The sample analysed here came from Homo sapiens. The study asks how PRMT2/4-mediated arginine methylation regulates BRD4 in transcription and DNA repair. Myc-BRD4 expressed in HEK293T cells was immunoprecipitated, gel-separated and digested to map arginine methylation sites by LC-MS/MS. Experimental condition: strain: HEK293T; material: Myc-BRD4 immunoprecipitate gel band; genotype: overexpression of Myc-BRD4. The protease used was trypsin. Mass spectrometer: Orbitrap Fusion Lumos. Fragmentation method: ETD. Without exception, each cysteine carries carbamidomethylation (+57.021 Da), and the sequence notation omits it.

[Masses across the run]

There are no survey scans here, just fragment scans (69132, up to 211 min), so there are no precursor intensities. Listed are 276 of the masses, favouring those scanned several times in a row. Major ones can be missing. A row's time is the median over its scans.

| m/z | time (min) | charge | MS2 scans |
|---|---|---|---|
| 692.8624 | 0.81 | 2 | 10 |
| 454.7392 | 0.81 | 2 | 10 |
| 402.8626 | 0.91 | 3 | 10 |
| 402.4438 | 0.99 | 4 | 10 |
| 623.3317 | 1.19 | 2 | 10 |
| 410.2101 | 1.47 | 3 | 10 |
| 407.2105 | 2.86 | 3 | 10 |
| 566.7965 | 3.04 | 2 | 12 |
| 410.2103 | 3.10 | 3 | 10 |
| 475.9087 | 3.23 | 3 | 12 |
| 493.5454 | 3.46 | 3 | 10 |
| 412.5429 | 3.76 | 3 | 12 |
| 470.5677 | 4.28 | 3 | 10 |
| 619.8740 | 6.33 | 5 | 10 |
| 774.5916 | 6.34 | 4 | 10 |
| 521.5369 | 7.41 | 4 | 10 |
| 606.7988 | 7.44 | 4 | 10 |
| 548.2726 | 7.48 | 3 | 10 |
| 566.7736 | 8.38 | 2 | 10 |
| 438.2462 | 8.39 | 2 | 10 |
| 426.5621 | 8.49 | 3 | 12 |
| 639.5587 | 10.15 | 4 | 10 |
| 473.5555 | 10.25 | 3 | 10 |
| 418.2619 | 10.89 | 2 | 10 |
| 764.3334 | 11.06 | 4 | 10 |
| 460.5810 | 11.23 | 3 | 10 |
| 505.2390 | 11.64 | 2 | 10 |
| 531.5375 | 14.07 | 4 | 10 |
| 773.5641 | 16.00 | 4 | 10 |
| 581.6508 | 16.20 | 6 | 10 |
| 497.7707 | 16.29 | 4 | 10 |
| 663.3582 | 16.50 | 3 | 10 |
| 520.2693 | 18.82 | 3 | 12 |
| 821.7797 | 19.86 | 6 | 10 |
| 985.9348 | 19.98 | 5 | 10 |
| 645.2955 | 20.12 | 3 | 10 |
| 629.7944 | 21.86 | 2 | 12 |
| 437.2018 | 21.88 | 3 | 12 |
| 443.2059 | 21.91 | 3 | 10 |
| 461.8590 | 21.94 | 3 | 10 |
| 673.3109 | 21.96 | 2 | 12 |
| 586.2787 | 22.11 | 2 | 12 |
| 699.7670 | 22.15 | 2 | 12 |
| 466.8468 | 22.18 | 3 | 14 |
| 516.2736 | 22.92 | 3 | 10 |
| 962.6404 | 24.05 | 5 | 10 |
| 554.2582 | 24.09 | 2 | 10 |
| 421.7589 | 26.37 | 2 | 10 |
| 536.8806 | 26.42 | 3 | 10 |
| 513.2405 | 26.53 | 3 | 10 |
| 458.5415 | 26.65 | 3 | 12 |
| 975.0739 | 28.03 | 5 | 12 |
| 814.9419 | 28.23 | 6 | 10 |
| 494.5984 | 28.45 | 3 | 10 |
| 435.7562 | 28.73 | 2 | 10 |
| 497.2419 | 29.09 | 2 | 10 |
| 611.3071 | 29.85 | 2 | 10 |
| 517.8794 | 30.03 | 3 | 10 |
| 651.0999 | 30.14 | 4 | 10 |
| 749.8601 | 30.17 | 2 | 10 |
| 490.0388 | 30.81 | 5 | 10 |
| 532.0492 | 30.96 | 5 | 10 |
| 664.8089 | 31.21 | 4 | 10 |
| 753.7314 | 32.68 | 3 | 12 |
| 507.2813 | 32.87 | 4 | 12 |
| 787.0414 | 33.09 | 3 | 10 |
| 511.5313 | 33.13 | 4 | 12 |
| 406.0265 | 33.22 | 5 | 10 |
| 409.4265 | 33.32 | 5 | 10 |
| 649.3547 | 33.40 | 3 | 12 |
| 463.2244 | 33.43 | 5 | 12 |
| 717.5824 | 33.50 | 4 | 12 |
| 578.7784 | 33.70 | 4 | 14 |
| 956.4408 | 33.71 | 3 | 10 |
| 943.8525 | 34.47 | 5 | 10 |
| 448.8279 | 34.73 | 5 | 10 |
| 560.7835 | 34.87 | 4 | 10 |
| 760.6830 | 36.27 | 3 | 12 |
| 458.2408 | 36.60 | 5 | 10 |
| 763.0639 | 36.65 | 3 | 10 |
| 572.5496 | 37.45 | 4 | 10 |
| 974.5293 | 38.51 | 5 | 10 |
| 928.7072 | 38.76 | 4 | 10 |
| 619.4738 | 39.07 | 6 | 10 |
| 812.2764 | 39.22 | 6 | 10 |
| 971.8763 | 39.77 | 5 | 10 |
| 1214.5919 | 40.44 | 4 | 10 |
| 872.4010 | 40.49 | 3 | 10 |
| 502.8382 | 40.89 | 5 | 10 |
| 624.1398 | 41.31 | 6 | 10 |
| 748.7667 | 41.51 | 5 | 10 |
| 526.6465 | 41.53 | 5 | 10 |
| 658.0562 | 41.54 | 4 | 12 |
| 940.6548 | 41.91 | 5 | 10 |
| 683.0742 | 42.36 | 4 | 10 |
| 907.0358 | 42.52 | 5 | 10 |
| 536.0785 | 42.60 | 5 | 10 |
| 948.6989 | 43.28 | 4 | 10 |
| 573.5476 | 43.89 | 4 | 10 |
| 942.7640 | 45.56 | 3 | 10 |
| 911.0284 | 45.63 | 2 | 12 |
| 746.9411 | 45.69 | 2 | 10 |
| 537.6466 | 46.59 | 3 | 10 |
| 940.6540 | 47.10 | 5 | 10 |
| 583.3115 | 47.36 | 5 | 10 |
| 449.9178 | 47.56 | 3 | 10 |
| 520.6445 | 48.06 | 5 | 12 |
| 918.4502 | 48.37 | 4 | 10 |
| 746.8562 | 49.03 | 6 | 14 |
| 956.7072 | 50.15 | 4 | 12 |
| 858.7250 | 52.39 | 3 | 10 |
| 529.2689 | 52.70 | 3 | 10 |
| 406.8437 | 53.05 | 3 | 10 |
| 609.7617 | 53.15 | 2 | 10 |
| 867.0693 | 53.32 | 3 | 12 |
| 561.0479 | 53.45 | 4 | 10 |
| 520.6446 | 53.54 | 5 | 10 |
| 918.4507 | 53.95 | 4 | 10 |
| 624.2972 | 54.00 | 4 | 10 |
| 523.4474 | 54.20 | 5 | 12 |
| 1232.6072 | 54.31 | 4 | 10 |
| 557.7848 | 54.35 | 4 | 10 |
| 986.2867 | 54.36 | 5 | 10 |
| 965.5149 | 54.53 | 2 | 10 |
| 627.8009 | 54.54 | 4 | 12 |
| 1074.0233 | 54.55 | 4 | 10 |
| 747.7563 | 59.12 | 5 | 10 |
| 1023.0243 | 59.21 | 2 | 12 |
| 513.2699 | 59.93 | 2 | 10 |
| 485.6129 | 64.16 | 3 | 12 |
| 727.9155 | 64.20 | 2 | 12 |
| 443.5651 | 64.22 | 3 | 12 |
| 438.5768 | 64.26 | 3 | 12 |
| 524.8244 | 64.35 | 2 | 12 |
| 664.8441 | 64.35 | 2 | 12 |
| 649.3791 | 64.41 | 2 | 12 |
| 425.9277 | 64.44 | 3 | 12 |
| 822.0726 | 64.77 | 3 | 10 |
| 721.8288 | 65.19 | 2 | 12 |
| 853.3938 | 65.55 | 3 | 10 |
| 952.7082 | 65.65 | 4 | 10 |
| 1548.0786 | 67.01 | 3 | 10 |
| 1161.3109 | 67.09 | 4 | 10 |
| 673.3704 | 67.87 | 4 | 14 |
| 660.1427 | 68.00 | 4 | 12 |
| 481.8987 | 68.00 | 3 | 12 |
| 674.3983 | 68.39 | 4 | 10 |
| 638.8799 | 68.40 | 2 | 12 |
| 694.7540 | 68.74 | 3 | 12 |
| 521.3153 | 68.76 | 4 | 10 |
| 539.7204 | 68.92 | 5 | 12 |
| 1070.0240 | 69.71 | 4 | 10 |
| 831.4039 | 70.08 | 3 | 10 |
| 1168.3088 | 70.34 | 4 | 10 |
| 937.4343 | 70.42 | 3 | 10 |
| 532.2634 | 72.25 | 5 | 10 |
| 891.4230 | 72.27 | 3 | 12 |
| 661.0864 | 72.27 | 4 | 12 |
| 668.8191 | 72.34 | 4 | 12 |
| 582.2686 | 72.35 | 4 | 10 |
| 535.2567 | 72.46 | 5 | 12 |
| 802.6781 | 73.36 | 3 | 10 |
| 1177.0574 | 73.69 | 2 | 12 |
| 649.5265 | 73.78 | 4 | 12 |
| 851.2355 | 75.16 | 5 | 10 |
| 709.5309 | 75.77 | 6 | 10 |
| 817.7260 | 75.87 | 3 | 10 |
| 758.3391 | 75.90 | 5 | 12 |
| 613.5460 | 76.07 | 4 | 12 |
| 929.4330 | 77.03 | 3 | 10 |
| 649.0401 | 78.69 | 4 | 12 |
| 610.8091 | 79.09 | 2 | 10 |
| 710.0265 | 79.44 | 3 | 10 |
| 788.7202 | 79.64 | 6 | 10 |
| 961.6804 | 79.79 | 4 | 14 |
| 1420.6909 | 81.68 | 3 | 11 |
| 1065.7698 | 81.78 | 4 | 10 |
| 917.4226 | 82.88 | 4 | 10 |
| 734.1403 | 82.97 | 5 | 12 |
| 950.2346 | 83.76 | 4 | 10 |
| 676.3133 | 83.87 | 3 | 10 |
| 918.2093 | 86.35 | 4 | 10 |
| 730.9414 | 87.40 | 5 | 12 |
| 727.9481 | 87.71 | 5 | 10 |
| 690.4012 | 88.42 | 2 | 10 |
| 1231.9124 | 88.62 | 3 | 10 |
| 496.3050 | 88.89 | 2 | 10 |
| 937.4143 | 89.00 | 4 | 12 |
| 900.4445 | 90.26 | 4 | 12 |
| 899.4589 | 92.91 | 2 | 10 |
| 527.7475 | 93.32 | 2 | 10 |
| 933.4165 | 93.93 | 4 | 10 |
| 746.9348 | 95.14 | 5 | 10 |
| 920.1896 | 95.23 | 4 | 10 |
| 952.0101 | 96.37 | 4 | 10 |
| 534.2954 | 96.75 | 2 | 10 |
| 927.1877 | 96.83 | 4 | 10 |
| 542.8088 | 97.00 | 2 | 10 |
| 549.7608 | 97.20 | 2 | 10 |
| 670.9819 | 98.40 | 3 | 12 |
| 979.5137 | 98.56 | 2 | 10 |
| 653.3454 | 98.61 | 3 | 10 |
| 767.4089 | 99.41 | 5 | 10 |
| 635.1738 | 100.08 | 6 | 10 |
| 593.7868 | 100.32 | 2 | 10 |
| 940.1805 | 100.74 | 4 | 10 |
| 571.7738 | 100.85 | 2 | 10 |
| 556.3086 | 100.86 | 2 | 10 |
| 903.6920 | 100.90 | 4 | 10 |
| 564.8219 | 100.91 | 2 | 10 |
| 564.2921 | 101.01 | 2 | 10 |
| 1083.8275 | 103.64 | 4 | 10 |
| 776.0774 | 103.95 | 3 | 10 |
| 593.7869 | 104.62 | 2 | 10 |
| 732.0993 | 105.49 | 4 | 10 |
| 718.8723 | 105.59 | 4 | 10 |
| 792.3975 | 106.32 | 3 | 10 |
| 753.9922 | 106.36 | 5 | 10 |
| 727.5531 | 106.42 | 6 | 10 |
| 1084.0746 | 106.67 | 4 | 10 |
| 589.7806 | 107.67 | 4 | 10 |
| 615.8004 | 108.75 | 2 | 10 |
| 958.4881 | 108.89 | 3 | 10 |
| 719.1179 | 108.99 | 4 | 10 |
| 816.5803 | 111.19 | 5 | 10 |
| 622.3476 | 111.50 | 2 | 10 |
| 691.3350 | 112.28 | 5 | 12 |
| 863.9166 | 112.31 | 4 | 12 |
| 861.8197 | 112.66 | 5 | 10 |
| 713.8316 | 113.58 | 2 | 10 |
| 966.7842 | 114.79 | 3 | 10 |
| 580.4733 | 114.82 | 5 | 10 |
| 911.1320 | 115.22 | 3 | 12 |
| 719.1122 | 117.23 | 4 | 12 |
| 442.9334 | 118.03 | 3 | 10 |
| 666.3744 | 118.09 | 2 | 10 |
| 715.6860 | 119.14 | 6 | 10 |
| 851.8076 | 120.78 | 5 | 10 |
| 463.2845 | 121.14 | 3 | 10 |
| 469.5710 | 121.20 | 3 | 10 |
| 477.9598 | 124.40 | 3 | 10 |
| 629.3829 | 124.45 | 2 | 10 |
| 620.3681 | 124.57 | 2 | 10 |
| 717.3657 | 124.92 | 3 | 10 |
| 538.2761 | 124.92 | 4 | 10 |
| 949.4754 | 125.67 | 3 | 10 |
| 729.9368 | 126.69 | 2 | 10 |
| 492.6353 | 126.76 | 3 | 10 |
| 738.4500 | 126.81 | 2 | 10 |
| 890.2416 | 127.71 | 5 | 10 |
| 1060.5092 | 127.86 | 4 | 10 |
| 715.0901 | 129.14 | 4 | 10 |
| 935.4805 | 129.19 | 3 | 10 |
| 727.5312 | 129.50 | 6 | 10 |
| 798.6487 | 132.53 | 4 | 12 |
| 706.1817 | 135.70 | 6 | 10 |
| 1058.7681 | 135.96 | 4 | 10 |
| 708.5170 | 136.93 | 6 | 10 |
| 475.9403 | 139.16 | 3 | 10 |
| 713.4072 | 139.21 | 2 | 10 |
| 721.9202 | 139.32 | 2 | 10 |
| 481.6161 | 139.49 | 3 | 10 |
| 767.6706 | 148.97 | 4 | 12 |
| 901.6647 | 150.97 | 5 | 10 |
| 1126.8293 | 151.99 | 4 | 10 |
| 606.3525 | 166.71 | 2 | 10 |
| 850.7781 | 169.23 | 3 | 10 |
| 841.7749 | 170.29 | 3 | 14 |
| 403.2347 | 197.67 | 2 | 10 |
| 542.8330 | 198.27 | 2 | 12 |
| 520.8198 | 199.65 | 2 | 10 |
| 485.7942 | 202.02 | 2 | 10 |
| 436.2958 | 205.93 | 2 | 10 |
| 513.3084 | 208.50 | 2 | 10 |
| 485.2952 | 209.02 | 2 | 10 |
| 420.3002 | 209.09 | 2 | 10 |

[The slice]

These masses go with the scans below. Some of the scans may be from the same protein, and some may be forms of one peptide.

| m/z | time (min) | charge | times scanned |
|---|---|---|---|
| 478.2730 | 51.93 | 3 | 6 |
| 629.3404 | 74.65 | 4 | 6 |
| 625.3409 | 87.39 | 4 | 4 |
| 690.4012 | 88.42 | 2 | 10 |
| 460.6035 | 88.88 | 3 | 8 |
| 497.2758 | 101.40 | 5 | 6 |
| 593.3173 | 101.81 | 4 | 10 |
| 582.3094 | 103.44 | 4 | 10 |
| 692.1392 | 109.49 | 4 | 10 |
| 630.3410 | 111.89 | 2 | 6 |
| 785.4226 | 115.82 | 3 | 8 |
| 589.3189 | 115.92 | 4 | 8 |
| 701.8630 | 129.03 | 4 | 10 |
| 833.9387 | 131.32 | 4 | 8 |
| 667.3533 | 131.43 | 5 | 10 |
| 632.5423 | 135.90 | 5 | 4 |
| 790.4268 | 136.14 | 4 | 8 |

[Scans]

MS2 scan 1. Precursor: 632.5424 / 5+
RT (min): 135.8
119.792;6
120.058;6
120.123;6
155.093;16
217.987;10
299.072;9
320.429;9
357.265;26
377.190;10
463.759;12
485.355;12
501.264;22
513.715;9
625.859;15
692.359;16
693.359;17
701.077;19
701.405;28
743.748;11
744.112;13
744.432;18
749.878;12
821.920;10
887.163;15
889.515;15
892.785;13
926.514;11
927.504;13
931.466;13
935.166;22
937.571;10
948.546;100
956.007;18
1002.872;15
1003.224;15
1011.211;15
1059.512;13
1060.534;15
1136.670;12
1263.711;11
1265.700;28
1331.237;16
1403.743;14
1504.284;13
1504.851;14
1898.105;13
Shortlist:
1. HQFAWPFQQPVDAVKLNLPDYYKIIK [0.90]
What each peak is:
ion	m/z
z3 +IIK	357.265
z4 +K	485.355
z7 +DYY	926.514
z7++	463.759
z9 +LP	1136.670
z10++ +N	625.859
z18+++	701.077
z19+++ +Q	743.748
z22+++ +WPF	887.163
c1 +H	155.093
c4 +QFA	501.264
c7 +WPF	931.466
c8 +Q	1059.512
c11++ +QPV	692.359
c12++ +D	749.878
c23+++	935.166

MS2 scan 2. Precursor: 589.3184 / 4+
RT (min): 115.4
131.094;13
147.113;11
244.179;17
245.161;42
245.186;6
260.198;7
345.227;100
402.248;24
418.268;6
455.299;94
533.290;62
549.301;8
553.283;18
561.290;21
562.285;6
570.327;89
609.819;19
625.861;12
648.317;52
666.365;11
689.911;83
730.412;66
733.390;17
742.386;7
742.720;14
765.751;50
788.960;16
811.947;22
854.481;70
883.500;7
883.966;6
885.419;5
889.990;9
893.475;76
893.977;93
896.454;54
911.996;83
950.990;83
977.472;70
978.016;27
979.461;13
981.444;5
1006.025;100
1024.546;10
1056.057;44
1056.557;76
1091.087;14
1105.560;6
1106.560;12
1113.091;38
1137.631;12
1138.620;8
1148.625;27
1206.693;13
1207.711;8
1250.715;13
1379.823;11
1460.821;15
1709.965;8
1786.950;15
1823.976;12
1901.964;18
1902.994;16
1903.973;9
Shortlist:
1. LNLPDYYKIIKTPMDMGTIK [0.99]
What each peak is:
ion	m/z
y1 +K	147.113
y2 +I	260.198
y4 +GT	418.268
z1 +K	131.094
z2 +I	244.179
z3 +T	345.227
z4 +G	402.248
z5 +M	533.290
z6 +D	648.317
z10	1105.560
z10++	553.283
z11++ +I	609.819
z12++ +I	666.365
z13++ +K	730.412
z14++ +Y	811.947
z15++ +Y	893.475
z16++ +D	950.990
z18++ +LP	1056.057
c2 +LN	245.161
c4 +LP	455.299
c5 +D	570.327
c6 +Y	733.390
c7 +Y	896.454
c8 +K	1024.546
c9 +I	1137.631
c10 +I	1250.715
c10++	625.861
c11++ +K	689.911
c13++ +TP	788.960
c14++ +M	854.481
c15++ +D	911.996
c17++ +MG	1006.025
c18++ +T	1056.557
c19++ +I	1113.091
z2+H	245.186
z10+H	1106.560
z13+H	1460.821
z15+H	1786.950
z15++ M+1	893.977

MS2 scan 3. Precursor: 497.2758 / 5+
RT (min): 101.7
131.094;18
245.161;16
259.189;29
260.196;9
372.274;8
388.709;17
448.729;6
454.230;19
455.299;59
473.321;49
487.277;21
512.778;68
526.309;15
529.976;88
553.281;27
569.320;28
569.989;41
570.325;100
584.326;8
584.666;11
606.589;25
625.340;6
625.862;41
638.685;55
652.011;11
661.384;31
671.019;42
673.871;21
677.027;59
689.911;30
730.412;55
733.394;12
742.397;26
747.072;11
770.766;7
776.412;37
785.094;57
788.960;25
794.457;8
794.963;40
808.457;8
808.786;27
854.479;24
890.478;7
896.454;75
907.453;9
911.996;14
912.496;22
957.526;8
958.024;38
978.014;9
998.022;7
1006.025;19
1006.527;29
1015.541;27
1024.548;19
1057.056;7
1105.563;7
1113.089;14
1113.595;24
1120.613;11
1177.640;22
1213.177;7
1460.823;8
Compared with scan 2, the neutral mass is about 128.10 Da heavier. Shared peaks include scan 2's c10++, c11++, c13++, c14++, c15++, c17++, c19++ and z1. Moved by the same mass, divided by the ion's charge: scan 2's z2 to 372.274 (z3 here), z3 to 473.321 (z4 here), z5 to 661.384 (z6 here), z6 to 776.412 (z7 here), z11++ to 673.871 (z12++ here).
Shortlist:
1. LNLPDYYKIIKTPMDMGTIKK [0.99]
What each peak is:
ion	m/z
z1 +K	131.094
z2 +K	259.189
z3 +I	372.274
z4 +T	473.321
z6 +MG	661.384
z7 +D	776.412
z7++	388.709
z8 +M	907.453
z8++	454.230
z10 +TP	1105.563
z10++	553.281
z12++ +IK	673.871
z13++ +I	730.412
z13+++	487.277
z14++ +K	794.457
z14+++	529.976
z15+++ +Y	584.326
z16++ +Y	957.526
z16+++	638.685
z17+++ +D	677.027
z19+++ +LP	747.072
c2 +LN	245.161
c4 +LP	455.299
c5 +D	570.325
c6 +Y	733.394
c7 +Y	896.454
c8 +K	1024.548
c8++	512.778
c9++ +I	569.320
c10++ +I	625.862
c11++ +K	689.911
c13++ +TP	788.960
c13+++	526.309
c14++ +M	854.479
c14+++	569.989
c15++ +D	911.996
c16+++ +M	652.011
c17++ +G	1006.025
c17+++	671.019
c19++ +TI	1113.089
c19+++	742.397
c20+++ +K	785.094
z2+H	260.196
z13+H	1460.823
z15+++ M+1	584.666
c15++ M+1	912.496
c17++ M+1	1006.527
c19++ M+1	1113.595

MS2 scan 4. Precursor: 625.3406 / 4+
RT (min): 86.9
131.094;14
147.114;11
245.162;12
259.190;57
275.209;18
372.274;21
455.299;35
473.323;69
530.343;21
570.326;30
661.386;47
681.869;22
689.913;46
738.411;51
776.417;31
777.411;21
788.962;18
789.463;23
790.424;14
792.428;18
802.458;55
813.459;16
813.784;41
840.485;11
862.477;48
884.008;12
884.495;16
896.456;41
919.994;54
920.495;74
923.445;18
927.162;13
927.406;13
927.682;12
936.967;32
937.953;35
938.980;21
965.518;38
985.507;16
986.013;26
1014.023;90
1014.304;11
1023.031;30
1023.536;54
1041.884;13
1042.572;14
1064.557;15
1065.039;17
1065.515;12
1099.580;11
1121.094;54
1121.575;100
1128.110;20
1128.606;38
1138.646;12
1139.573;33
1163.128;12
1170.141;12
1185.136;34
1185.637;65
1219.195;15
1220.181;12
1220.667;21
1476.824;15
Compared with scan 3, this peptide measures about 15.99 Da heavier. The peaks in common include scan 3's c11++, c13++, z1, z2, z3, z4, z6 and z7. Shifted by that mass, divided by the ion's charge: that scan's c14++ to 862.477, c15++ to 919.994, c17++ to 1014.023, c19++ to 1121.094, c20+++ to 790.424.
Shortlist:
1. LNLPDYYKIIKTPM(ox)DMGTIKK [0.99]
What each peak is:
ion	m/z
y1 +K	147.114
y2 +K	275.209
y7	792.428
z1 +K	131.094
z2 +K	259.190
z3 +I	372.274
z4 +T	473.323
z5 +G	530.343
z6 +M	661.386
z7 +D	776.417
z8 +M(ox)	923.445
z12++	681.869
z13++ +I	738.411
z14++ +K	802.458
z16++ +YY	965.518
z17++ +D	1023.031
z19++ +LP	1128.110
c2 +LN	245.162
c4 +LP	455.299
c5 +D	570.326
c7 +YY	896.456
c11++	689.913
c13++ +TP	788.962
c14++ +M(ox)	862.477
c15++ +D	919.994
c16++ +M	985.507
c17++ +G	1014.023
c18++ +T	1064.557
c19++ +I	1121.094
c20++ +K	1185.136
c20+++	790.424
z13+H	1476.824
c8-H	1023.536
c13++ M+1	789.463
c15++ M+1	920.495
c16++ M+1	986.013
z19++ M+1	1128.606
c20++ M+1	1185.637

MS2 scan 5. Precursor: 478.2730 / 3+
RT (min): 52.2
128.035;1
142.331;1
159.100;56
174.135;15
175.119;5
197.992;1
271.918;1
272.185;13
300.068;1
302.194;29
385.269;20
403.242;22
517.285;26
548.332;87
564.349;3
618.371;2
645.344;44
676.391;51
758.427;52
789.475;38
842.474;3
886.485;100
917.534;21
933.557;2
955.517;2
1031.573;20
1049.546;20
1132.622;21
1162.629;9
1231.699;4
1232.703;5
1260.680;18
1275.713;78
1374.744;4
Shortlist:
1. RQTNQLQYLLR [0.99]
What each peak is:
ion	m/z
y1 +R	175.119
y4 +YLL	564.349
y7 +QLQ	933.557
z1 +R	159.100
z2 +L	272.185
z3 +L	385.269
z4 +Y	548.332
z5 +Q	676.391
z6 +L	789.475
z7 +Q	917.534
z8 +N	1031.573
z9 +T	1132.622
z10 +Q	1260.680
c1 +R	174.135
c2 +Q	302.194
c3 +T	403.242
c4 +N	517.285
c5 +Q	645.344
c6 +L	758.427
c7 +Q	886.485
c8 +Y	1049.546
c9 +L	1162.629
c10 +L	1275.713

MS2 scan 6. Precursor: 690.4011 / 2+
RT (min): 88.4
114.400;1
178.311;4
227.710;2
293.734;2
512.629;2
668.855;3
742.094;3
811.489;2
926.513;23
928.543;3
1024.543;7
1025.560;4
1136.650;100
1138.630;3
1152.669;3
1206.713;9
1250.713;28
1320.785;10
Shortlist:
1. LNLPDYYKIIK [0.99]
What each peak is:
ion	m/z
y9	1152.669
z6	811.489
z7 +D	926.513
z9 +LP	1136.650
c8	1024.543
c10 +II	1250.713

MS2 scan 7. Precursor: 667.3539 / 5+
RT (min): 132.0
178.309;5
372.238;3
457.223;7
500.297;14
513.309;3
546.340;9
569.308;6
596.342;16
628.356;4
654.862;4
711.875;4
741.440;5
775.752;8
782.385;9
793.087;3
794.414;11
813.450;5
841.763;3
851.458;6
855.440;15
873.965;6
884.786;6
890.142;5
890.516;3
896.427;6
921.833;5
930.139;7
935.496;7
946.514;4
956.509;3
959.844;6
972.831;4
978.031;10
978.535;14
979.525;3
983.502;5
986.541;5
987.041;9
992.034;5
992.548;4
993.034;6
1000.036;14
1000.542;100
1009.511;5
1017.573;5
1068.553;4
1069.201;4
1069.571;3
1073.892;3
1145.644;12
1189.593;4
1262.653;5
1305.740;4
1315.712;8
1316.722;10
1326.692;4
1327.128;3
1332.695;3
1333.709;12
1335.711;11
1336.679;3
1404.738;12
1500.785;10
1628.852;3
Shortlist:
1. TLWKHQFAWPFQQPVDAVKLNLPDYYK [0.90]
What each peak is:
ion	m/z
z3 +YYK	457.223
z6 +LPD	782.385
z7 +N	896.427
z8 +L	1009.511
z9++ +K	569.308
z12++ +DAV	711.875
z15++ +QPV	873.965
z21+++	841.763
z23+++ +HQ	930.139
z24+++ +K	972.831
c4	546.340
c12++	794.414
c15++ +QPV	956.509
c19+++	775.752
c20+++ +L	813.450
c21+++ +N	851.458
c24+++ +LPD	959.844
c26+++ +YY	1068.553

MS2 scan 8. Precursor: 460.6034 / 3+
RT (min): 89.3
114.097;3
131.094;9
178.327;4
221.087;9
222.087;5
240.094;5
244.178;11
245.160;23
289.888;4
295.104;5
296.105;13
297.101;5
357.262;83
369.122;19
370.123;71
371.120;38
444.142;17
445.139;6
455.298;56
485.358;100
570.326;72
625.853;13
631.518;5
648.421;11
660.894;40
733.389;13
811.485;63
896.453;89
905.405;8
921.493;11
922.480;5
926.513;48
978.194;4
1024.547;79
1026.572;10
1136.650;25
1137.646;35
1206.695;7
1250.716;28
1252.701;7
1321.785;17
The same neutral mass as scan 6, in a different charge state. Shared peaks include that scan's c8, c10, z6, z7 and z9.
Shortlist:
1. LNLPDYYKIIK [0.99]
What each peak is:
ion	m/z
z1 +K	131.094
z2 +I	244.178
z3 +I	357.262
z4 +K	485.358
z5 +Y	648.421
z6 +Y	811.485
z7 +D	926.513
z9 +LP	1136.650
c2 +LN	245.160
c4 +LP	455.298
c5 +D	570.326
c6 +Y	733.389
c7 +Y	896.453
c8 +K	1024.547
c10 +II	1250.716
z9 M+1	1137.646

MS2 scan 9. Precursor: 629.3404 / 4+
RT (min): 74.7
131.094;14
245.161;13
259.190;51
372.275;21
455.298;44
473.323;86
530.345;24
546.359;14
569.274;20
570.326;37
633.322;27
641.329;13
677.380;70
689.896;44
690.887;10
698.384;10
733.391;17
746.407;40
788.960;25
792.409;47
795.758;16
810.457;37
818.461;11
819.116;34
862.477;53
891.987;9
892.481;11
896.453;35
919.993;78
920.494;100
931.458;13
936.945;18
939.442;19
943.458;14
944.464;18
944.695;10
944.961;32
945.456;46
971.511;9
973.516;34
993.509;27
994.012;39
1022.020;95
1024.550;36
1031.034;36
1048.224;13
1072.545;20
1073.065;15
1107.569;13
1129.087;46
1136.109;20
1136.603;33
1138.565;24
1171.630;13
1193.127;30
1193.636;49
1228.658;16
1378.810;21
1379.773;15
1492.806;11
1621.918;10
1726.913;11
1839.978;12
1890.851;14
Compared with scan 4, the neutral mass is about 16.00 Da heavier. The peaks in common include scan 4's c13++, c14++, c15++, z1, z2, z3, z4 and z5. Moved by the same mass, divided by the ion's charge: scan 4's c16++ to 993.509, c17++ to 1022.020, c18++ to 1072.545, c19++ to 1129.087, c20++ to 1193.127.
Shortlist:
1. LNLPDYYKIIKTPM(ox)DM(ox)GTIKK [0.99]
What each peak is:
ion	m/z
y5	546.359
z1 +K	131.094
z2 +K	259.190
z3 +I	372.275
z4 +T	473.323
z5 +G	530.345
z6 +M(ox)	677.380
z7 +D	792.409
z8 +M(ox)	939.442
z10++ +TP	569.274
z11++ +K	633.322
z13++ +II	746.407
z14++ +K	810.457
z15++ +Y	891.987
z16++ +Y	973.516
z17++ +D	1031.034
z19++ +LP	1136.109
c2 +LN	245.161
c4 +LP	455.298
c5 +D	570.326
c6 +Y	733.391
c7 +Y	896.453
c8 +K	1024.550
c11 +IIK	1378.810
c13++ +TP	788.960
c14++ +M(ox)	862.477
c15++ +D	919.993
c16++ +M(ox)	993.509
c17++ +G	1022.020
c18++ +T	1072.545
c19++ +I	1129.087
c20++ +K	1193.127
c20+++	795.758
z13+H	1492.806
z15++ M+1	892.481
c15++ M+1	920.494
c16++ M+1	994.012
z19++ M+1	1136.603
c20++ M+1	1193.636

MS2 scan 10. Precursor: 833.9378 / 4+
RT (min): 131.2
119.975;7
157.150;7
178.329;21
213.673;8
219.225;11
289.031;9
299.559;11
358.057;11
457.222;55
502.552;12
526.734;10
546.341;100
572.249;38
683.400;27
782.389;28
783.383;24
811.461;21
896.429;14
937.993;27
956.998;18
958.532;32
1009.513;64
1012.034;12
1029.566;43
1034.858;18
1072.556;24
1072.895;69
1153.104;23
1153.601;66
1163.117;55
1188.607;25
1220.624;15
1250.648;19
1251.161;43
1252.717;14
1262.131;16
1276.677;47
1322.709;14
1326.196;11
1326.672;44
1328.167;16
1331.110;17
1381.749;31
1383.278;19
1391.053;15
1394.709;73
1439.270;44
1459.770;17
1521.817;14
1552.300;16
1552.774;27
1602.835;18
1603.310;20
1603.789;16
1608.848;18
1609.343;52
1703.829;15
Same neutral mass as scan 7, in a different charge state. The peaks in common include that scan's c4, z3, z6, z7 and z8.
Shortlist:
1. TLWKHQFAWPFQQPVDAVKLNLPDYYK [0.99]
What each peak is:
ion	m/z
z3 +YYK	457.222
z4 +D	572.249
z6 +LP	782.389
z7 +N	896.429
z8 +L	1009.513
z13	1521.817
z16++ +QQP	937.993
z19++ +WPF	1153.104
z20++ +A	1188.607
z21++ +F	1262.131
z22++ +Q	1326.196
z23++ +H	1394.709
z25+++ +WK	1034.858
z26+++ +L	1072.556
c4	546.341
c5 +H	683.400
c6 +Q	811.461
c7 +F	958.532
c8 +A	1029.566
c11 +WPF	1459.770
c19++	1163.117
c21++ +LN	1276.677
c23++ +LP	1381.749
c24++ +D	1439.270
z26+++ M+1	1072.895

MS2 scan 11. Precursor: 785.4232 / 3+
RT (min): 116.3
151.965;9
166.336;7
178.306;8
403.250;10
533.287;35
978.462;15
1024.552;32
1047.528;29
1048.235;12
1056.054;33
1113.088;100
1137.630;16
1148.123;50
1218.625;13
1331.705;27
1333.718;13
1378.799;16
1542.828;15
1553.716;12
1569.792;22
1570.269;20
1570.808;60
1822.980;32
The same neutral mass as scan 2, in a different charge state. The peaks in common include that scan's c8, c9, c19++, z5 and z18++.
Shortlist:
1. LNLPDYYKIIKTPMDMGTIK [0.90]
What each peak is:
ion	m/z
z5	533.287
z11	1218.625
z12 +I	1331.705
z18++	1056.054
c8	1024.552
c9 +I	1137.630
c11 +IK	1378.799
c15	1822.980
c19++	1113.088
z9+H	978.462

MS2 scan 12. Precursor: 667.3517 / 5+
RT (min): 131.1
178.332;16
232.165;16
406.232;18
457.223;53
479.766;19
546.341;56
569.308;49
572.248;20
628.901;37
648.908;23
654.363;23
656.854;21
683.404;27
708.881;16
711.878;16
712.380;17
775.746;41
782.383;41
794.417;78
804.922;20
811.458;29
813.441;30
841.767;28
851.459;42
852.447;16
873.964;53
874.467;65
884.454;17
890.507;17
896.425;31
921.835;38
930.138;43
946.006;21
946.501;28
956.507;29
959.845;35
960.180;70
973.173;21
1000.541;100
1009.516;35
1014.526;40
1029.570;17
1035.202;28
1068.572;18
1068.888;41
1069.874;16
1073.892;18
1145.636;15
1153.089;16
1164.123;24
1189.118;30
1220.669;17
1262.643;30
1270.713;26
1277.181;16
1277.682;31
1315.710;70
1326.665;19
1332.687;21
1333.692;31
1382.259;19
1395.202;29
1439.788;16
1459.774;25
The same neutral mass as scan 10, at another charge and at about the same time. Recurring here: that scan's c8, c11, z3, z4, z6, z7, z8 and z19++.
Shortlist:
1. TLWKHQFAWPFQQPVDAVKLNLPDYYK [0.99]
What each peak is:
ion	m/z
z3 +YYK	457.223
z4 +D	572.248
z6 +LP	782.383
z7 +N	896.425
z8 +L	1009.516
z9++ +K	569.308
z11++ +AV	654.363
z12++ +D	711.878
z15++ +QPV	873.964
z19++	1153.089
z21+++ +FA	841.767
z22+++ +Q	884.454
z23+++ +H	930.138
c2 +TL	232.165
c4 +WK	546.341
c5 +H	683.404
c6 +Q	811.458
c6++	406.232
c7++ +F	479.766
c8 +A	1029.570
c10++ +WP	656.854
c11 +F	1459.774
c12++ +Q	794.417
c15++ +QPV	956.507
c19+++	775.746
c20+++ +L	813.441
c21+++ +N	851.459
c24+++ +LPD	959.845
c26+++ +YY	1068.572
z12++ M+1	712.380
z15++ M+1	874.467
c24+++ M+1	960.180

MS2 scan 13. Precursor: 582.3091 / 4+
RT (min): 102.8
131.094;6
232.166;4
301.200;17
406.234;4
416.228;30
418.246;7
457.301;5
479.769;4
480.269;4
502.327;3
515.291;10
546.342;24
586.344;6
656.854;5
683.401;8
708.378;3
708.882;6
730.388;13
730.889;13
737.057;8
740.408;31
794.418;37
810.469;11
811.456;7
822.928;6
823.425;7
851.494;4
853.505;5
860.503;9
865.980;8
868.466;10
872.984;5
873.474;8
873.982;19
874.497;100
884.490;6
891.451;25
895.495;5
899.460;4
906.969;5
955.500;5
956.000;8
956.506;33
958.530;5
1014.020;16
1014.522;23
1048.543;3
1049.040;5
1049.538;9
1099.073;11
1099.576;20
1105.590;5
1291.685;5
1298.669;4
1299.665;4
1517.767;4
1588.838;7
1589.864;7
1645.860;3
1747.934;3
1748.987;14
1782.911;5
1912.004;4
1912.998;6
Relative to scan 10, this peptide measures about 1006.51 Da lighter. Recurring here: that scan's c4, c5, c6 and c7. Shifted by that mass, divided by the ion's charge: that scan's z13 to 515.291 (z5 here), z22++ to 822.928 (z14++ here), z23++ to 891.451 (z15++ here), z26+++ to 737.057 (z18+++ here).
Shortlist:
1. TLWKHQFAWPFQQPVDAVK [0.99]
What each peak is:
ion	m/z
y8	884.490
z1 +K	131.094
z3 +AV	301.200
z4 +D	416.228
z5 +V	515.291
z7 +QP	740.408
z8 +Q	868.466
z11 +WPF	1298.669
z14++ +QFA	822.928
z15++ +H	891.451
z16++ +K	955.500
z17++ +W	1048.543
z18+++ +L	737.057
c2 +TL	232.166
c3 +W	418.246
c4 +K	546.342
c5 +H	683.401
c6 +Q	811.456
c6++	406.234
c7 +F	958.530
c7++	479.769
c10++ +AWP	656.854
c11++ +F	730.388
c12++ +Q	794.418
c14++ +QP	906.969
c15 +V	1912.004
c15++	956.506
c16++ +D	1014.020
c17++ +A	1049.538
c18++ +V	1099.073
z15+H	1782.911
c7++ M+1	480.269
c11++ M+1	730.889
z14++ M+1	823.425
z16++ M+1	956.000
c16++ M+1	1014.522
z17++ M+1	1049.040
c18++ M+1	1099.576
z11 M+1	1299.665
c15 M+1	1912.998

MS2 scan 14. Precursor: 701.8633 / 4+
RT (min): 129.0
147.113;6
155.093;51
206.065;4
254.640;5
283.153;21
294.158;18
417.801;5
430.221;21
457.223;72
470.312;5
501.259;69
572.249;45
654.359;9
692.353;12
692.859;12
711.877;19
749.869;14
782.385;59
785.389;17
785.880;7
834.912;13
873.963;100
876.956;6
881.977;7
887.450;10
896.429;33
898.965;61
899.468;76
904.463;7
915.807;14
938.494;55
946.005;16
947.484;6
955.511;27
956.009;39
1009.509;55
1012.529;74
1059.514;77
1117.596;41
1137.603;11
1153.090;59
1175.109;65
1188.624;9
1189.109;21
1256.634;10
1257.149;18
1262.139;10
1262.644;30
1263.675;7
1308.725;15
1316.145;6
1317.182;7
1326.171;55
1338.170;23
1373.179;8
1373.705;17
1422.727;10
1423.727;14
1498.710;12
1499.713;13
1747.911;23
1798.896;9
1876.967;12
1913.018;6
Against scan 1, this peptide measures about 354.25 Da lighter. The peaks in common include that scan's c1, c4, c8, c11++ and c12++. Shifted by that mass: scan 1's z7 to 572.249 (z4 here).
Shortlist:
1. HQFAWPFQQPVDAVKLNLPDYYK [0.99]
What each peak is:
ion	m/z
y1 +K	147.113
z2 +YK	294.158
z3 +Y	457.223
z4 +D	572.249
z6 +LP	782.385
z7 +N	896.429
z8 +L	1009.509
z9 +K	1137.603
z11++ +AV	654.359
z12 +D	1422.727
z12++	711.877
z15++ +QPV	873.963
z19++	1153.090
z20++ +A	1188.624
z21++ +F	1262.139
z22++ +Q	1326.171
c1 +H	155.093
c2 +Q	283.153
c3 +F	430.221
c4 +A	501.259
c8	1059.514
c11++ +QPV	692.353
c12 +D	1498.710
c12++	749.869
c13++ +A	785.389
c14++ +V	834.912
c15++ +K	898.965
c16++ +L	955.511
c17++ +N	1012.529
c19++ +LP	1117.596
c20++ +D	1175.109
c21++ +Y	1256.634
c22++ +Y	1338.170
z11+H	1308.725
c11++ M+1	692.859
c15++ M+1	899.468
c16++ M+1	956.009
z21++ M+1	1262.644
z12 M+1	1423.727
c12 M+1	1499.713

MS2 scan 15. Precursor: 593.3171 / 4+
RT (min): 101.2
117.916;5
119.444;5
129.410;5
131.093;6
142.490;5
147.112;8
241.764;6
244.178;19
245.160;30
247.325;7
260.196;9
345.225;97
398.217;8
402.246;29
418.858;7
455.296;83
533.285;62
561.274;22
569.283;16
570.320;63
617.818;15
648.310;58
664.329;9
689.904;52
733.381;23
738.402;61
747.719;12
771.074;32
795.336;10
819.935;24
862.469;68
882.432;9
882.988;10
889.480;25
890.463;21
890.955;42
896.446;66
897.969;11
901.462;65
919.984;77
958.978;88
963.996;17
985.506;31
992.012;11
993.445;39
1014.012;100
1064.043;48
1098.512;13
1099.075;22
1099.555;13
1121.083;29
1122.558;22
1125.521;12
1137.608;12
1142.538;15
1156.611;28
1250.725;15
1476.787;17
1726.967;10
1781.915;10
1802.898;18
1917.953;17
Compared with scan 11, the neutral mass is about 15.99 Da heavier. The peaks in common include that scan's c9 and z5. Shifted by that mass, divided by the ion's charge: that scan's c19++ to 1121.083, z18++ to 1064.043.
Shortlist:
1. LNLPDYYKIIKTPM(ox)DMGTIK [0.99]
What each peak is:
ion	m/z
y1 +K	147.112
y2 +I	260.196
y6	664.329
z1 +K	131.093
z2 +I	244.178
z3 +T	345.225
z4 +G	402.246
z5 +M	533.285
z6 +D	648.310
z7 +M(ox)	795.336
z9 +TP	993.445
z10++ +K	561.274
z11++ +I	617.818
z13++ +KI	738.402
z14++ +Y	819.935
z15++ +Y	901.462
z16++ +D	958.978
z18++ +LP	1064.043
c2 +LN	245.160
c4 +LP	455.296
c5 +D	570.320
c6 +Y	733.381
c7 +Y	896.446
c9 +KI	1137.608
c10 +I	1250.725
c11++ +K	689.904
c14++ +TPM(ox)	862.469
c15++ +D	919.984
c16++ +M	985.506
c17++ +G	1014.012
c19++ +TI	1121.083
c19+++	747.719
z16+H	1917.953

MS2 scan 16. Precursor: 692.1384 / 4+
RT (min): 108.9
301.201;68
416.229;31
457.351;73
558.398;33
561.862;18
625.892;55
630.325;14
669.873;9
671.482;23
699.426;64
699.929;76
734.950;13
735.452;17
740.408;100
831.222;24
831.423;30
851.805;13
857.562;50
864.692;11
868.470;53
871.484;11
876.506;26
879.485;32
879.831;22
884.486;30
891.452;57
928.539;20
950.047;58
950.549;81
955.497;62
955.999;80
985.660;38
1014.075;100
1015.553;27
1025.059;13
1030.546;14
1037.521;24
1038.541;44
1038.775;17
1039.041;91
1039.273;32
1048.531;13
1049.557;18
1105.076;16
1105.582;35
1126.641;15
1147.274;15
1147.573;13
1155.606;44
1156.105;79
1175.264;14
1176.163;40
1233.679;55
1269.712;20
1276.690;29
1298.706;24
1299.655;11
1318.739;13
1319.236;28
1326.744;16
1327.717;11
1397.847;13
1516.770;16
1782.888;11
Relative to scan 13, the neutral mass is about 439.32 Da heavier. Recurring here: scan 13's z3, z4, z7, z8, z15++, z16++ and z17++. Moved by the same mass, divided by the ion's charge: that scan's c2 to 671.482 (c6 here), c3 to 857.562 (c7 here), c4 to 985.660 (c8 here), c6++ to 625.892 (c10++ here), c7 to 1397.847 (c11 here).
Shortlist:
1. VVLKTLWKHQFAWPFQQPVDAVK [0.99]
What each peak is:
ion	m/z
y8	884.486
z3 +AVK	301.201
z4 +D	416.229
z7 +QPV	740.408
z8 +Q	868.470
z13	1516.770
z15++ +HQ	891.452
z16++ +K	955.497
z17++ +W	1048.531
z18++ +L	1105.076
z19++ +T	1155.606
c4	457.351
c5 +T	558.398
c6 +L	671.482
c7 +W	857.562
c8 +K	985.660
c9++ +H	561.862
c10++ +Q	625.892
c11 +F	1397.847
c11++	699.426
c12++ +A	734.950
c14++ +WP	876.506
c15++ +F	950.047
c16++ +Q	1014.075
c18++ +QP	1126.641
c19++ +V	1176.163
c20++ +D	1233.679
c22++ +AV	1318.739
c22+++	879.485
c11++ M+1	699.929
c12++ M+1	735.452
c15++ M+1	950.549
z16++ M+1	955.999
z18++ M+1	1105.582
z19++ M+1	1156.105
c22++ M+1	1319.236

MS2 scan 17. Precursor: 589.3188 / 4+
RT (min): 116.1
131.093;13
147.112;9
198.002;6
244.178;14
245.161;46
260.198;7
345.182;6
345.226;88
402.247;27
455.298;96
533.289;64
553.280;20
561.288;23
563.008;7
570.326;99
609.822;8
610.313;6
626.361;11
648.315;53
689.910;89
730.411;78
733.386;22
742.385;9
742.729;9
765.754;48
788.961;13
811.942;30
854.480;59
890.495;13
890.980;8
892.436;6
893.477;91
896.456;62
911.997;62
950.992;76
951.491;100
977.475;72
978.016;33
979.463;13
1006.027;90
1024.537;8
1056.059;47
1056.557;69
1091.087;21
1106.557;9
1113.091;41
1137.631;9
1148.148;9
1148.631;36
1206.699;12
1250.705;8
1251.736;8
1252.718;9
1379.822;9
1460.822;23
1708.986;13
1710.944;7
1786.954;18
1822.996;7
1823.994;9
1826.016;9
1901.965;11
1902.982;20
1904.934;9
Same precursor as scan 2. The peaks in common include scan 2's z6, z10++, z11++, z13++, z14++, z15++, z16++ and z18++.
Shortlist:
1. LNLPDYYKIIKTPMDMGTIK [0.99]
What each peak is:
ion	m/z
y1 +K	147.112
y2 +I	260.198
z1 +K	131.093
z2 +I	244.178
z3 +T	345.226
z4 +G	402.247
z5 +M	533.289
z6 +D	648.315
z10++	553.280
z11++ +I	609.822
z13++ +KI	730.411
z14++ +Y	811.942
z15++ +Y	893.477
z16++ +D	950.992
z18++ +LP	1056.059
c2 +LN	245.161
c4 +LP	455.298
c5 +D	570.326
c6 +Y	733.386
c7 +Y	896.456
c8 +K	1024.537
c9 +I	1137.631
c10 +I	1250.705
c11++ +K	689.910
c13++ +TP	788.961
c14++ +M	854.480
c15 +D	1822.996
c15++	911.997
c17++ +MG	1006.027
c18++ +T	1056.557
c19++ +I	1113.091
c19+++	742.385
z10+H	1106.557
z13+H	1460.822
z15+H	1786.954
z16++ M+1	951.491
c15 M+1	1823.994

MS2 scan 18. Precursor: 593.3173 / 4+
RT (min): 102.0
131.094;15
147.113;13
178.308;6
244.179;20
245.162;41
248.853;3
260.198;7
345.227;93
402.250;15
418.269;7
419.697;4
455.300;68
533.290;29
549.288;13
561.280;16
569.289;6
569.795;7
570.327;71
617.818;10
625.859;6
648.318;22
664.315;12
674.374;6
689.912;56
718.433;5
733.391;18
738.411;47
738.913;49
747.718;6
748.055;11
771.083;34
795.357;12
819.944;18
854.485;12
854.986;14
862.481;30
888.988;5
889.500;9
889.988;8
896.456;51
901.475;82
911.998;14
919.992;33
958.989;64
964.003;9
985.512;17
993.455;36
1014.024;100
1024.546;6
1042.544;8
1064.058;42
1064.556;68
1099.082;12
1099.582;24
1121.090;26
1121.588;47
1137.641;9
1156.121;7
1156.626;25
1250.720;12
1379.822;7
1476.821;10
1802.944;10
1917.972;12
The same precursor as scan 15. Recurring here: that scan's z9, z10++, z11++, z13++, z14++, z15++, z16++ and z18++.
Shortlist:
1. LNLPDYYKIIKTPM(ox)DMGTIK [0.90]
2. LNLPDYYKIIKTPMDM(ox)GTIK [0.10]
What each peak is (best match):
ion	m/z
y1 +K	147.113
y2 +I	260.198
y4 +GT	418.269
z1 +K	131.094
z2 +I	244.179
z3 +T	345.227
z4 +G	402.250
z5 +M	533.290
z6 +D	648.318
z7 +M(ox)	795.357
z9 +TP	993.455
z10++ +K	561.280
z11++ +I	617.818
z13++ +KI	738.411
z14++ +Y	819.944
z15++ +Y	901.475
z16++ +D	958.989
z18++ +LP	1064.058
c2 +LN	245.162
c4 +LP	455.300
c5 +D	570.327
c6 +Y	733.391
c7 +Y	896.456
c8 +K	1024.546
c9 +I	1137.641
c10 +I	1250.720
c10++	625.859
c11++ +K	689.912
c14++ +TPM(ox)	862.481
c15++ +D	919.992
c16++ +M	985.512
c17++ +G	1014.024
c18++ +T	1064.556
c19++ +I	1121.090
z13+H	1476.821
z15+H	1802.944
z16+H	1917.972
z13++ M+1	738.913
c19++ M+1	1121.588

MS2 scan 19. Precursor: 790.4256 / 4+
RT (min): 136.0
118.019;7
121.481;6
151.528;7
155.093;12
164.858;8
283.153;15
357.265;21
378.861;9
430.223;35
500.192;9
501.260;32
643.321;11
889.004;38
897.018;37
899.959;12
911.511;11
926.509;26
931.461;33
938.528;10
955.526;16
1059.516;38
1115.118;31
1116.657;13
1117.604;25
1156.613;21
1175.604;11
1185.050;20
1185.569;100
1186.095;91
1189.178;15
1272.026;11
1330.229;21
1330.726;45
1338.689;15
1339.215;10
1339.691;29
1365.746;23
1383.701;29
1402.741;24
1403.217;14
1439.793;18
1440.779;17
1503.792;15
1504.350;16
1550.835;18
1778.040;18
The same neutral mass as scan 1, at another charge and at about the same time. Recurring here: scan 1's c1, c4, c7, c8, z3 and z7.
Shortlist:
1. HQFAWPFQQPVDAVKLNLPDYYKIIK [0.90]
What each peak is:
ion	m/z
z3 +IIK	357.265
z7	926.509
z15++	889.004
z16++ +V	938.528
z19++ +QQP	1115.118
z22++ +WPF	1330.229
z23++ +A	1365.746
c1 +H	155.093
c2 +Q	283.153
c3 +F	430.223
c4 +A	501.260
c7 +WPF	931.461
c8 +Q	1059.516
c11 +QPV	1383.701
c19++	1117.604
z22++ M+1	1330.726

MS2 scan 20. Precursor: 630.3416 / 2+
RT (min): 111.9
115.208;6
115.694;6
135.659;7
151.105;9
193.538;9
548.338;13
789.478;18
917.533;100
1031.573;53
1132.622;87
Against scan 5, this peptide measures about 173.13 Da lighter. Shared peaks include that scan's z4, z6, z7, z8 and z9.
Shortlist:
1. (pyro)-QTNQLQYLLR [0.99]
What each peak is:
ion	m/z
z4	548.338
z6 +LQ	789.478
z7 +Q	917.533
z8 +N	1031.573
z9 +T	1132.622

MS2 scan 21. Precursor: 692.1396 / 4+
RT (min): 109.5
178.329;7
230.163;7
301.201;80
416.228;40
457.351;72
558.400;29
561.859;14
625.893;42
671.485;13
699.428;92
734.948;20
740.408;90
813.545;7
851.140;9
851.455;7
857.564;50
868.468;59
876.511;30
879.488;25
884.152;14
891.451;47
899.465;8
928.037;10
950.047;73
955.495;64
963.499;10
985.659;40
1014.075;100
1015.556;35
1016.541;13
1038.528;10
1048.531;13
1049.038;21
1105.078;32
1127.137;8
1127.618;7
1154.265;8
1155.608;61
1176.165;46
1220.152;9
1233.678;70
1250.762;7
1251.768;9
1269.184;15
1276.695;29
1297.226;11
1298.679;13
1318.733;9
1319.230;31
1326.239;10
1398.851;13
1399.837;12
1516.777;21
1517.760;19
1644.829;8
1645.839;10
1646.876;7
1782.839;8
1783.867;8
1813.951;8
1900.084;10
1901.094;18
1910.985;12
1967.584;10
Same precursor as scan 16. Shared peaks include that scan's z7, z8, z13, z15++, z16++, z17++, z18++ and z19++.
Shortlist:
1. VVLKTLWKHQFAWPFQQPVDAVK [0.99]
What each peak is:
ion	m/z
z2 +VK	230.163
z3 +A	301.201
z4 +D	416.228
z7 +QPV	740.408
z8 +Q	868.468
z11 +WPF	1298.679
z13 +FA	1516.777
z14 +Q	1644.829
z15++ +H	891.451
z16++ +K	955.495
z17++ +W	1048.531
z18++ +L	1105.078
z19++ +T	1155.608
z21+++ +LK	851.140
z22+++ +V	884.152
c4	457.351
c5 +T	558.400
c6 +L	671.485
c7 +W	857.564
c8 +K	985.659
c9++ +H	561.859
c10++ +Q	625.893
c11++ +F	699.428
c12++ +A	734.948
c14++ +WP	876.511
c15++ +F	950.047
c16++ +Q	1014.075
c19++ +QPV	1176.165
c20++ +D	1233.678
c22++ +AV	1318.733
c22+++	879.488
z9+H	1016.541
z14+H	1645.839
z16+H	1910.985
z17++ M+1	1049.038

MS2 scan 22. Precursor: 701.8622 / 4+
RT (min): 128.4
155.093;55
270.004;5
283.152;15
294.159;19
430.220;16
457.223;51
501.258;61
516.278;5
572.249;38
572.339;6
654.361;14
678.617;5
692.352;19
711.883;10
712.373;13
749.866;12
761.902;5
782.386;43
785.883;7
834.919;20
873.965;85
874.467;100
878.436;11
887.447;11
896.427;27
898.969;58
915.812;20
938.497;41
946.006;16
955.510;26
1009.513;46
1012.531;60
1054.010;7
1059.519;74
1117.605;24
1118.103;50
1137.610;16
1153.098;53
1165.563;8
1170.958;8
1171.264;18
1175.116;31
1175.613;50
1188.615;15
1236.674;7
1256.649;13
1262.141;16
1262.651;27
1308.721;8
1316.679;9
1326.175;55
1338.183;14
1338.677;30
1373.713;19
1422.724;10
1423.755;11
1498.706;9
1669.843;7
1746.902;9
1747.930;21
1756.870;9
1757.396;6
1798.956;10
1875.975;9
Same precursor as scan 14. Recurring here: that scan's z11++, z12, z12++, z15++, z19++, z20++, z21++ and z22++.
Shortlist:
1. HQFAWPFQQPVDAVKLNLPDYYK [0.99]
What each peak is:
ion	m/z
z2 +YK	294.159
z3 +Y	457.223
z4 +D	572.249
z6 +LP	782.386
z7 +N	896.427
z8 +L	1009.513
z9 +K	1137.610
z10 +V	1236.674
z11++ +A	654.361
z12 +D	1422.724
z12++	711.883
z15 +QPV	1746.902
z15++	873.965
z19++	1153.098
z20++ +A	1188.615
z21++ +F	1262.141
z22++ +Q	1326.175
c1 +H	155.093
c2 +Q	283.152
c3 +F	430.220
c4 +A	501.258
c8	1059.519
c11++ +QPV	692.352
c12++ +D	749.866
c14++ +AV	834.919
c15++ +K	898.969
c16++ +L	955.510
c17++ +N	1012.531
c19++ +LP	1117.605
c20++ +D	1175.116
c21++ +Y	1256.649
c22++ +Y	1338.183
z11+H	1308.721
z12+H	1423.755
z15+H	1747.930
z15++ M+1	874.467
c19++ M+1	1118.103
c20++ M+1	1175.613
z21++ M+1	1262.651
c22++ M+1	1338.677

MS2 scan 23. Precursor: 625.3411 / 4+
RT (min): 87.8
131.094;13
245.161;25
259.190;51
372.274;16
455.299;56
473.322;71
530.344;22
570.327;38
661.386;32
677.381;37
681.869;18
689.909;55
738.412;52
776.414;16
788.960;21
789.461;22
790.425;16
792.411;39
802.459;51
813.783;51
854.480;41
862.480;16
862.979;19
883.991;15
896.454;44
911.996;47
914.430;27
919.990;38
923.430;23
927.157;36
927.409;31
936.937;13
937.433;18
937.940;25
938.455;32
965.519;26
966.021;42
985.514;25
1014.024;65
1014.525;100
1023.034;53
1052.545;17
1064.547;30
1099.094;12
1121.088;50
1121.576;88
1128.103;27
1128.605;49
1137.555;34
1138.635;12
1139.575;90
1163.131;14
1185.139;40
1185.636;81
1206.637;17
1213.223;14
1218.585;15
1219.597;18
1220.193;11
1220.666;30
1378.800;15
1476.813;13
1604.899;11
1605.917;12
The same precursor as scan 4. A modification may sit on another residue here, which would move the fragments between the two sites. The peaks in common include that scan's z4, z5, z12++, z13++, z14++, z16++, z17++ and z19++.
Shortlist:
1. LNLPDYYKIIKTPMDM(ox)GTIKK [0.55]
2. LNLPDYYKIIKTPM(ox)DMGTIKK [0.45]
What each peak is (best match):
ion	m/z
z1 +K	131.094
z2 +K	259.190
z3 +I	372.274
z4 +T	473.322
z5 +G	530.344
z6 +M(ox)	677.381
z7 +D	792.411
z12++	681.869
z13++ +I	738.412
z14++ +K	802.459
z15++ +Y	883.991
z16++ +Y	965.519
z17++ +D	1023.034
z19++ +LP	1128.103
c2 +LN	245.161
c4 +LP	455.299
c5 +D	570.327
c7 +YY	896.454
c11++	689.909
c13++ +TP	788.960
c14++ +M	854.480
c15++ +D	911.996
c16++ +M(ox)	985.514
c17++ +G	1014.024
c18++ +T	1064.547
c19++ +I	1121.088
c20++ +K	1185.139
c20+++	790.425
z13+H	1476.813
c13++ M+1	789.461
z16++ M+1	966.021
c17++ M+1	1014.525
z19++ M+1	1128.605
c20++ M+1	1185.636

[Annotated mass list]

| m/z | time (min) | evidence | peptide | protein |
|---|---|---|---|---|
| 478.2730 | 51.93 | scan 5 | RQTNQLQYLLR | BRD4 |
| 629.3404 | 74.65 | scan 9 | LNLPDYYKIIKTPM(ox)DM(ox)GTIKK | BRD4 |
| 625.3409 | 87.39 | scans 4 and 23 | LNLPDYYKIIKTPM(ox)DMGTIKK | BRD4 |
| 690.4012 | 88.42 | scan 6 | LNLPDYYKIIK | BRD4 |
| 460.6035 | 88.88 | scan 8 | LNLPDYYKIIK | BRD4 |
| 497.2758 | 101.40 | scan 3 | LNLPDYYKIIKTPMDMGTIKK | BRD4 |
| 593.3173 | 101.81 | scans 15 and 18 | LNLPDYYKIIKTPM(ox)DMGTIK | BRD4 |
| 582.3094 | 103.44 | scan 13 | TLWKHQFAWPFQQPVDAVK | BRD4 |
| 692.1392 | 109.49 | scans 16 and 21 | VVLKTLWKHQFAWPFQQPVDAVK | BRD4 |
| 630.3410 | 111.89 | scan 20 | (pyro)-QTNQLQYLLR | BRD4 |
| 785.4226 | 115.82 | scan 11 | LNLPDYYKIIKTPMDMGTIK | BRD4 |
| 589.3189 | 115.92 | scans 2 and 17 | LNLPDYYKIIKTPMDMGTIK | BRD4 |
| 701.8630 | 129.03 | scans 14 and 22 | HQFAWPFQQPVDAVKLNLPDYYK | BRD4 |
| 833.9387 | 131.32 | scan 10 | TLWKHQFAWPFQQPVDAVKLNLPDYYK | BRD4 |
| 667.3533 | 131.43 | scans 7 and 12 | TLWKHQFAWPFQQPVDAVKLNLPDYYK | BRD4 |
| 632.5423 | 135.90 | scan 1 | HQFAWPFQQPVDAVKLNLPDYYKIIK | BRD4 |
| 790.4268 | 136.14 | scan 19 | HQFAWPFQQPVDAVKLNLPDYYKIIK | BRD4 |

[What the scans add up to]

- Scans 1, 2, 3, 4, 5, 6, 7, 8, 9, 10, 11, 12, 13, 14, 15, 16, 17, 18, 19, 20, 21, 22 and 23: 10 peptides of Bromodomain-containing protein 4 (BRD4, O60885). These scans cover residues 58-112 of its 1362 residues.